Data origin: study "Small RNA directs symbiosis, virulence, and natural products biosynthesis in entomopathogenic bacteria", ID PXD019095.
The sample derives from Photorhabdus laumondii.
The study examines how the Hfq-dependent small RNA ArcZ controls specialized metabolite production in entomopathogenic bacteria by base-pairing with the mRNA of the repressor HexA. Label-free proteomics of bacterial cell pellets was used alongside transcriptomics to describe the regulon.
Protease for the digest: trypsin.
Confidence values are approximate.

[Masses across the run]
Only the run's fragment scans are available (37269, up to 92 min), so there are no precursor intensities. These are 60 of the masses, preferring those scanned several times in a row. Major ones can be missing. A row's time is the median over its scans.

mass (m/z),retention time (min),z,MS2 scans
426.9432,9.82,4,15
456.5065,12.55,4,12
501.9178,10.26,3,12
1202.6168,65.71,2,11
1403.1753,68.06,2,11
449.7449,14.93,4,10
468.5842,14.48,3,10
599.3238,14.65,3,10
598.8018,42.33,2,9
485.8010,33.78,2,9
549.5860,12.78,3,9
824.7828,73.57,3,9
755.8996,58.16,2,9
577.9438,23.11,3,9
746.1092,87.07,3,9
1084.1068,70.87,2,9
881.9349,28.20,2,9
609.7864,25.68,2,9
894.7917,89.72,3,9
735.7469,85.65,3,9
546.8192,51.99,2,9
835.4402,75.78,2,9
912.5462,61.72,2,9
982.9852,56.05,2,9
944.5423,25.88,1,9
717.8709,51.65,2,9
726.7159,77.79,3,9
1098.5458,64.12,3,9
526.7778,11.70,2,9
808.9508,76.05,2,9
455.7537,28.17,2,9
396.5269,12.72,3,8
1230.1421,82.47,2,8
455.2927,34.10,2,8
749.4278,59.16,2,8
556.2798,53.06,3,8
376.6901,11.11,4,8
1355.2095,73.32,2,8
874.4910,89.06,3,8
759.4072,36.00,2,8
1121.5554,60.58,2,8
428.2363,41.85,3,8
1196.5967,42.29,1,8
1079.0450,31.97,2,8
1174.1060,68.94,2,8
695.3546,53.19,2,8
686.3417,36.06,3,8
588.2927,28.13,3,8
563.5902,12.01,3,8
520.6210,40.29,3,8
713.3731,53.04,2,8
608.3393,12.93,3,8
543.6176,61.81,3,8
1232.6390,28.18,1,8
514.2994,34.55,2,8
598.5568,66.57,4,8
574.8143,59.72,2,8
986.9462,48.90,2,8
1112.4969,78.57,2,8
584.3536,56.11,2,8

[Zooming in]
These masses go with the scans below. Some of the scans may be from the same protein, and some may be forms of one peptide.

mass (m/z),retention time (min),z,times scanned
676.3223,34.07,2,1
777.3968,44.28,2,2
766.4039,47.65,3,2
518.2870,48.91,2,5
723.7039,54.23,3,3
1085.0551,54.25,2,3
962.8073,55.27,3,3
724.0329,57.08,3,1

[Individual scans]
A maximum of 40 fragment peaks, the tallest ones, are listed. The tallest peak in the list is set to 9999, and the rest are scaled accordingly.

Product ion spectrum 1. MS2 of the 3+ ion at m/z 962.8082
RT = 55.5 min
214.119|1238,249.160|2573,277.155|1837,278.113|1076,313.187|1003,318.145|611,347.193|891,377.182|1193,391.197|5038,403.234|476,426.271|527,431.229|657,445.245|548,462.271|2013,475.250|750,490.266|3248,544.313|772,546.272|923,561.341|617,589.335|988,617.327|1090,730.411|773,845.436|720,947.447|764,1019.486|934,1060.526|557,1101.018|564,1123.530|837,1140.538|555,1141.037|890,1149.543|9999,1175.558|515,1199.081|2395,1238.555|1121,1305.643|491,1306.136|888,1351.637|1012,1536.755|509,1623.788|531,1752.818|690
Peptide: LYNVVPYGIDESGKIDYDDIAAQAEK
Reliability: near certain
Source protein: Serine hydroxymethyltransferase (glyA, Q7N216)
Explained peaks: int(NV) 214.12; a2+ 249.16; b2+ 277.16; int(YN) 278.11; int(NVV) 313.19; int(PYG) 318.15; y3+ 347.19; int(YNV) 377.18; b3+ 391.20; int(PYGI) 431.23; a4+ 462.27; y4+ 475.25; b4+ 490.27; a5+ 561.34; b5+ 589.34; y6+ 617.33; y7+ 730.41; y8+ 845.44; y19++ 1019.49; y20++ 1101.02; y10+ 1123.53; y21-H2O++ 1140.54; y21-NH3++ 1141.04; y21++ 1149.54; y22++ 1199.08; y11+ 1238.56; y24++ 1305.64; b24++ 1306.14; y12+ 1351.64; y14+ 1536.76; y15+ 1623.79; y16+ 1752.82

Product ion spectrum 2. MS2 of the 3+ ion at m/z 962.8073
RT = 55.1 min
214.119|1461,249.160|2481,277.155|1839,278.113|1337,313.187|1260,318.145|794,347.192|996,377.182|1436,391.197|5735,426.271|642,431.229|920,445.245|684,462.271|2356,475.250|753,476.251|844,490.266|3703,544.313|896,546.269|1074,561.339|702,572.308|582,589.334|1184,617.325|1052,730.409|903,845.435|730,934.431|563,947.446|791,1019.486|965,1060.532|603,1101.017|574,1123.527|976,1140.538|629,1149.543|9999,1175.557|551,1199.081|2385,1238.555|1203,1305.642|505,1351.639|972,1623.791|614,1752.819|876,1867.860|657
Same precursor as scan 1 and at about the same time. Shared peaks include scan 1's y12+, y15+, y16+, y19++, y20++, y21++, y22++ and y24++.
Peptide: LYNVVPYGIDESGKIDYDDIAAQAEK
Reliability: near certain
Source protein: Serine hydroxymethyltransferase (glyA, Q7N216)
Explained peaks: int(NV) 214.12; a2+ 249.16; b2+ 277.16; int(YN) 278.11; int(NVV) 313.19; int(PYG) 318.15; y3+ 347.19; int(YNV) 377.18; b3+ 391.20; int(PYGI) 431.23; a4+ 462.27; y4+ 475.25; int(YNVV) 476.25; b4+ 490.27; a5+ 561.34; b5-NH3+ 572.31; b5+ 589.33; y6+ 617.33; y7+ 730.41; y8+ 845.44; y17++ 934.43; y19++ 1019.49; y20++ 1101.02; y10+ 1123.53; y21-H2O++ 1140.54; y21++ 1149.54; y22++ 1199.08; y11+ 1238.56; y24++ 1305.64; y12+ 1351.64; y15+ 1623.79; y16+ 1752.82; y17+ 1867.86

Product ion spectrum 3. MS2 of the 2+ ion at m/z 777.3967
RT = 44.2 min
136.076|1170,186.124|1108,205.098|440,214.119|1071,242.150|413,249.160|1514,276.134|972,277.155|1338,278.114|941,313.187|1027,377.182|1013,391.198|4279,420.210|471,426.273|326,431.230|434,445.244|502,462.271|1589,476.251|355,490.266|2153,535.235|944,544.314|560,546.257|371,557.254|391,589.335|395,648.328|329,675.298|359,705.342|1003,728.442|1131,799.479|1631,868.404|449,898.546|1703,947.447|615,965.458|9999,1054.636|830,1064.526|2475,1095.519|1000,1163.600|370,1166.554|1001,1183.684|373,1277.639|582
Compared with scan 2, this peptide measures about 1332.62 Da lighter. Recurring here: that scan's b2+, b3+, b4+ and b5+. Shifted by that mass: scan 2's y16+ to 420.21 (y4+ here), y17+ to 535.24 (y5+ here).
Peptide: LYNVVPYGIDESGK
Reliability: near certain
Source protein: Serine hydroxymethyltransferase (glyA, Q7N216)
Explained peaks: imm. Y 136.08; y2-H2O+ 186.12; int(NV) 214.12; a2+ 249.16; b2+ 277.16; int(YN) 278.11; int(NVV) 313.19; int(YNV) 377.18; b3+ 391.20; y4+ 420.21; int(PYGI) 431.23; a4+ 462.27; int(YNVV) 476.25; b4+ 490.27; y5+ 535.24; int(PYGID) 546.26; b5+ 589.34; int(PYGIDE) 675.30; y7+ 705.34; y8+ 868.40; y9-H2O+ 947.45; y9+ 965.46; y10+ 1064.53; y11+ 1163.60; y12+ 1277.64
Likely co-fragmented peptide: AAVEEGVVAGGGVALVR (2+, m/z 777.44): b3+ 242.15; b6+ 557.25; y8+ 728.44; y9+ 799.48; y10+ 898.55; y12+ 1054.64; y13+ 1183.68

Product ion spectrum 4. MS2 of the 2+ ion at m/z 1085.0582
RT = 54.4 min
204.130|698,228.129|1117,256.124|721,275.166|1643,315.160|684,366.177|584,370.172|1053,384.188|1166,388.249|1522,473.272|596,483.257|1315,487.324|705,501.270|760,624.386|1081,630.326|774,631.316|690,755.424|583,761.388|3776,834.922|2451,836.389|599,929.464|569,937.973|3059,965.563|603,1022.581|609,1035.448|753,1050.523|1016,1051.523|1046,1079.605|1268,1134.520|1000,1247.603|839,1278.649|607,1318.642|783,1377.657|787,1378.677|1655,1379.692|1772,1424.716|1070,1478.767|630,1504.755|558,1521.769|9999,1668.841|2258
Peptide: LNSSVFPGC(cam)QGGPLMHVIAGK
Reliability: very likely
Source protein: Serine hydroxymethyltransferase (glyA, Q7N216)
Explained peaks: b3+ 315.16; b4-H2O+ 384.19; y4+ 388.25; a5+ 473.27; b5-H2O+ 483.26; y5+ 487.32; b5+ 501.27; y6+ 624.39; b6-H2O+ 630.33; b6-NH3+ 631.32; y7+ 755.42; y15++ 761.39; y16++ 834.92; y9+ 965.56; y10+ 1022.58; y11+ 1079.61; y14+ 1424.72; y15-NH3+ 1504.76; y15+ 1521.77; y16+ 1668.84

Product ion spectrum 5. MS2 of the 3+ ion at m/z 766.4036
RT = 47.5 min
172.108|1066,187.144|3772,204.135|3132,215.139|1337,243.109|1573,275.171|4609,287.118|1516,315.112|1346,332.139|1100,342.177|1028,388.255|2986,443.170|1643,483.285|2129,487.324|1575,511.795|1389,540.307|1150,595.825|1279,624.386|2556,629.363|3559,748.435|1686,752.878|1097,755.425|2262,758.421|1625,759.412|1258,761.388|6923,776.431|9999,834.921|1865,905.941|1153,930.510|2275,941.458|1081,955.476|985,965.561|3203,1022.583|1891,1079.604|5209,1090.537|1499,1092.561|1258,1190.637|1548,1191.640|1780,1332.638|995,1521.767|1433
Against scan 4, the neutral mass is about 128.09 Da heavier. Recurring here: scan 4's y6+, y7+, y9+, y10+, y11+, y15+, y15++ and y16++. Shifted by that mass: that scan's b5+ to 629.36 (b6+ here).
Peptide: KLNSSVFPGC(cam)QGGPLMHVIAGK
Reliability: near certain
Source protein: Serine hydroxymethyltransferase (glyA, Q7N216)
Explained peaks: y2+ 204.14; int(QGG) 243.11; y3+ 275.17; int(PGC(cam)) 315.11; y4+ 388.26; int(PGC(cam)Q) 443.17; y9++ 483.29; y5+ 487.32; y10++ 511.80; y11++ 540.31; y12-NH3++ 595.83; y6+ 624.39; b6+ 629.36; a7+ 748.44; y15-NH3++ 752.88; y7+ 755.43; b7-H2O+ 758.42; b7-H2O+ isotope 759.41; y15++ 761.39; b7+ 776.43; y16++ 834.92; b17++ 905.94; b9+ 930.51; b18++ 955.48; y9+ 965.56; y10+ 1022.58; y11+ 1079.60; b10+ 1090.54; y12-NH3+ 1190.64; y12-NH3+ isotope 1191.64; b13+ 1332.64; y15+ 1521.77

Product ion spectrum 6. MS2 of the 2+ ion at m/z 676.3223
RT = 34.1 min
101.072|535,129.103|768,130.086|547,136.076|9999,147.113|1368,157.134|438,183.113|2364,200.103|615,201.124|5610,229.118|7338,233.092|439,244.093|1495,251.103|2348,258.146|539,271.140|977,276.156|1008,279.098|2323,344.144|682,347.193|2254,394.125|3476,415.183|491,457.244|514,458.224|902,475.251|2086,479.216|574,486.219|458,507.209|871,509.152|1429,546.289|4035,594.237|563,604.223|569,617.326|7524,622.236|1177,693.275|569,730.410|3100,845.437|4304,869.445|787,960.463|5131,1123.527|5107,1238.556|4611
Compared with scan 2, this peptide measures about 1534.77 Da lighter. Recurring here: that scan's y3+, y4+, y6+, y7+, y8+, y10+ and y11+.
Peptide: IDYDDIAAQAEK
Reliability: near certain
Source protein: Serine hydroxymethyltransferase (glyA, Q7N216)
Explained peaks: imm. Q 101.07; y1-H2O+ 129.10; y1-NH3+ 130.09; imm. Y 136.08; y1+ 147.11; int(AQ) 200.10; a2+ 201.12; b2+ 229.12; int(DY-CO) 251.10; y2-H2O+ 258.15; int(AAQ) 271.14; y2+ 276.16; int(DY) 279.10; int(DDI) 344.14; y3+ 347.19; int(DYD) 394.13; int(DDIA) 415.18; y4-H2O+ 457.24; y4-NH3+ 458.22; y4+ 475.25; a4+ 479.22; b4+ 507.21; int(DYDD) 509.15; y5+ 546.29; a5+ 594.24; b5-H2O+ 604.22; y6+ 617.33; b5+ 622.24; y7+ 730.41; y8+ 845.44; y9+ 960.46; y10+ 1123.53; y11+ 1238.56

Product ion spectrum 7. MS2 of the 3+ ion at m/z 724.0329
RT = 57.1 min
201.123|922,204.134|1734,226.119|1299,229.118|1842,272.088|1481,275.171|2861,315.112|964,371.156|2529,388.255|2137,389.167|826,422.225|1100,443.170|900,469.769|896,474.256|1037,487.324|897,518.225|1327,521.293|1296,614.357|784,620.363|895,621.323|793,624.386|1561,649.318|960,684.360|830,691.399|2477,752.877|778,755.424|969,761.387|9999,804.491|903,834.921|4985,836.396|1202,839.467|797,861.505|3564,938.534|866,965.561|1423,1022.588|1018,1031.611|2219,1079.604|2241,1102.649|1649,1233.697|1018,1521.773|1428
Compared with scan 4, the neutral mass is about 0.98 Da heavier. The peaks in common include that scan's y6+, y7+, y9+, y10+, y11+, y15+, y15++ and y16++.
Peptide: LN(deam)SSVFPGC(cam)QGGPLMHVIAGK
Reliability: near certain
Source protein: Serine hydroxymethyltransferase (glyA, Q7N216)
Explained peaks: a2+ 201.12; y2+ 204.13; b2+ 229.12; y3+ 275.17; int(PGC(cam)) 315.11; y4+ 388.26; int(N(deam)SSV) 389.17; int(PGC(cam)Q) 443.17; y5+ 487.32; a6+ 621.32; y6+ 624.39; b6+ 649.32; int(PLMHVI) 691.40; y15-NH3++ 752.88; y7+ 755.42; y15++ 761.39; y16++ 834.92; y9+ 965.56; y10+ 1022.59; y11+ 1079.60; y15+ 1521.77

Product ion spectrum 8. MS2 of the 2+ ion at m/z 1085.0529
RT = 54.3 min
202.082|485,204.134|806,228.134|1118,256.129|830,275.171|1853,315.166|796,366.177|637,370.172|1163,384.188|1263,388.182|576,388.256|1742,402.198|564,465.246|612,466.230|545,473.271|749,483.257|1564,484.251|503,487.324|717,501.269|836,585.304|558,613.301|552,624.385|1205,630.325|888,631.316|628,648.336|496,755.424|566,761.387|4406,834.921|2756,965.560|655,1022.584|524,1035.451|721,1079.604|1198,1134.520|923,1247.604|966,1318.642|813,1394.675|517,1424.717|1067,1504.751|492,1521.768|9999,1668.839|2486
Same precursor as scan 4 and at about the same time. Shared peaks include scan 4's y9+, y10+, y11+, y14+, y15+, y15++, y16+ and y16++.
Peptide: LNSSVFPGC(cam)QGGPLMHVIAGK
Reliability: near certain
Source protein: Serine hydroxymethyltransferase (glyA, Q7N216)
Explained peaks: int(NS) 202.08; y2+ 204.13; b2+ 228.13; y3+ 275.17; b3+ 315.17; b4-H2O+ 384.19; int(NSSV) 388.18; y4+ 388.26; b4+ 402.20; a5+ 473.27; b5-H2O+ 483.26; y5+ 487.32; b5+ 501.27; y6+ 624.39; b6-H2O+ 630.33; b6+ 648.34; y7+ 755.42; y15++ 761.39; y16++ 834.92; y9+ 965.56; y10+ 1022.58; y11+ 1079.60; y14+ 1424.72; y15-NH3+ 1504.75; y15+ 1521.77; y16+ 1668.84

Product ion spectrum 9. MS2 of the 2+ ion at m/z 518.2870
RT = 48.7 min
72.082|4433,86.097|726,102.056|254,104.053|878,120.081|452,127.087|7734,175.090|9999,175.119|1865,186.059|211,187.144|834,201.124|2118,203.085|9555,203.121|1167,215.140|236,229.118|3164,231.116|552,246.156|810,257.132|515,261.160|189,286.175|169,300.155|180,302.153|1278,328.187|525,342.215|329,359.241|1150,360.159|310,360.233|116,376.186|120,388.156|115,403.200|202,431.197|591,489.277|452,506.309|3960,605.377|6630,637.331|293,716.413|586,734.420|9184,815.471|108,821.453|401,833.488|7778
Peptide: AMVEVFLAR
Reliability: near certain
Source protein: Serine hydroxymethyltransferase (glyA, Q7N216)
Explained peaks: imm. V 72.08; imm. L/I 86.10; imm. E 102.06; imm. M 104.05; imm. F 120.08; a2+ 175.09; y1+ 175.12; int(VE-CO) 201.12; b2+ 203.09; int(MV-CO) 203.12; int(VE) 229.12; int(MV) 231.12; y2+ 246.16; int(FL) 261.16; b3+ 302.15; int(VEV) 328.19; y3-NH3+ 342.22; y3+ 359.24; int(MVE) 360.16; int(VFL) 360.23; int(EVF) 376.19; a4+ 403.20; b4+ 431.20; int(EVFL) 489.28; y4+ 506.31; y5+ 605.38; y6-H2O+ 716.41; y6+ 734.42; y7-H2O+ 815.47; y7+ 833.49

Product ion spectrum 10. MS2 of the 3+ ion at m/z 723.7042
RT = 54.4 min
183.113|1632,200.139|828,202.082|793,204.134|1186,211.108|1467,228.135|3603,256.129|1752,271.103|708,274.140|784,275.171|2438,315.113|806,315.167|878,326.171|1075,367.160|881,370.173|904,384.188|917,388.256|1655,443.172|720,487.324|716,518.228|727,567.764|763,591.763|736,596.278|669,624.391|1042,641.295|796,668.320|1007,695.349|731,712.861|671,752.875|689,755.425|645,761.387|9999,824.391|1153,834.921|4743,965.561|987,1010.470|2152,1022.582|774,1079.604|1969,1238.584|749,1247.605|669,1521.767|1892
Same neutral mass as scan 8, in a different charge state and at about the same time. The peaks in common include that scan's y5+, y7+, y9+, y10+, y11+, y15+, y15++ and y16++.
Peptide: LNSSVFPGC(cam)QGGPLMHVIAGK
Reliability: near certain
Source protein: Serine hydroxymethyltransferase (glyA, Q7N216)
Explained peaks: a2+ 200.14; int(NS) 202.08; y2+ 204.13; b2-NH3+ 211.11; b2+ 228.14; int(SSV-H2O) 256.13; int(SSV) 274.14; y3+ 275.17; int(PGC(cam)) 315.11; b3+ 315.17; b4-H2O+ 384.19; y4+ 388.26; int(PGC(cam)Q) 443.17; y5+ 487.32; y14++ 712.86; y15-NH3++ 752.88; y7+ 755.43; y15++ 761.39; y16++ 834.92; y9+ 965.56; y10+ 1022.58; y11+ 1079.60; y15+ 1521.77

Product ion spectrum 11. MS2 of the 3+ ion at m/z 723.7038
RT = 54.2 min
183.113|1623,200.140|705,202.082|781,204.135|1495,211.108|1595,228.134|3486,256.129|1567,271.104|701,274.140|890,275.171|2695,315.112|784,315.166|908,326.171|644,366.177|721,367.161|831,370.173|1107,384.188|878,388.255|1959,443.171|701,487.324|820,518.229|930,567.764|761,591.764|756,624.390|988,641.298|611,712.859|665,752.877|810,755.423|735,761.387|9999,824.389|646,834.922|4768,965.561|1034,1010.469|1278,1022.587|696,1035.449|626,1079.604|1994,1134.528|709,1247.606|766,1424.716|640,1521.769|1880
The same precursor as scan 10 and at about the same time. Shared peaks include scan 10's y7+, y9+, y10+, y11+, y14++, y15+, y15++ and y16++.
Peptide: LNSSVFPGC(cam)QGGPLMHVIAGK
Reliability: near certain
Source protein: Serine hydroxymethyltransferase (glyA, Q7N216)
Explained peaks: a2+ 200.14; int(NS) 202.08; y2+ 204.14; b2-NH3+ 211.11; b2+ 228.13; int(SSV-H2O) 256.13; int(SSV) 274.14; y3+ 275.17; int(PGC(cam)) 315.11; b3+ 315.17; b4-H2O+ 384.19; y4+ 388.26; int(PGC(cam)Q) 443.17; y5+ 487.32; y6+ 624.39; y14++ 712.86; y15-NH3++ 752.88; y7+ 755.42; y15++ 761.39; y16++ 834.92; y9+ 965.56; y10+ 1022.59; y11+ 1079.60; y14+ 1424.72; y15+ 1521.77

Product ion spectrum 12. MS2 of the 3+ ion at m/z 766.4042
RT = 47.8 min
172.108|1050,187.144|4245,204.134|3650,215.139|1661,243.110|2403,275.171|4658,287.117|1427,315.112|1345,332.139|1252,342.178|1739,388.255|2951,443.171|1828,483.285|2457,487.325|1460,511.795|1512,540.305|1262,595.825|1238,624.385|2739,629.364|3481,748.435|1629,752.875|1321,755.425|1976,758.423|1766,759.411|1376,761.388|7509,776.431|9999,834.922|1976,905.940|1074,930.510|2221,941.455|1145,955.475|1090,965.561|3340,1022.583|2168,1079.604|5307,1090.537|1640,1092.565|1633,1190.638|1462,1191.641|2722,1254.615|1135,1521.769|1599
The same precursor as scan 5 and at about the same time. The peaks in common include scan 5's y9++, y10+, y10++, y11+, y11++, y15+, y15++ and y16++.
Peptide: KLNSSVFPGC(cam)QGGPLMHVIAGK
Reliability: near certain
Source protein: Serine hydroxymethyltransferase (glyA, Q7N216)
Explained peaks: y2+ 204.13; int(QGG) 243.11; y3+ 275.17; int(PGC(cam)) 315.11; y4+ 388.26; int(PGC(cam)Q) 443.17; y9++ 483.29; y5+ 487.33; y10++ 511.80; y11++ 540.31; y12-NH3++ 595.83; y6+ 624.39; b6+ 629.36; a7+ 748.44; y15-NH3++ 752.88; y7+ 755.43; b7-H2O+ 758.42; b7-NH3+ 759.41; y15++ 761.39; b7+ 776.43; y16++ 834.92; b17++ 905.94; b9+ 930.51; b18++ 955.48; y9+ 965.56; y10+ 1022.58; y11+ 1079.60; b10+ 1090.54; y12-NH3+ 1190.64; y15+ 1521.77

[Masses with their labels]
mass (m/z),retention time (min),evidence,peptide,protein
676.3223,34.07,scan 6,IDYDDIAAQAEK,glyA
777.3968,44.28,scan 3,LYNVVPYGIDESGK,glyA
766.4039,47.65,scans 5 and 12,KLNSSVFPGC(cam)QGGPLMHVIAGK,glyA
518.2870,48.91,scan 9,AMVEVFLAR,glyA
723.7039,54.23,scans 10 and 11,LNSSVFPGC(cam)QGGPLMHVIAGK,glyA
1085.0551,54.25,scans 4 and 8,LNSSVFPGC(cam)QGGPLMHVIAGK,glyA
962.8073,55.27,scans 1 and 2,LYNVVPYGIDESGKIDYDDIAAQAEK,glyA
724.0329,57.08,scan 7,LN(deam)SSVFPGC(cam)QGGPLMHVIAGK,glyA

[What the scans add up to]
- Scans 1, 2, 3, 4, 5, 6, 7, 8, 9, 10, 11 and 12: 6 peptides of Serine hydroxymethyltransferase (glyA, Q7N216). These scans cover residues 139-164, 251-272 and 297-305 of its 417 residues.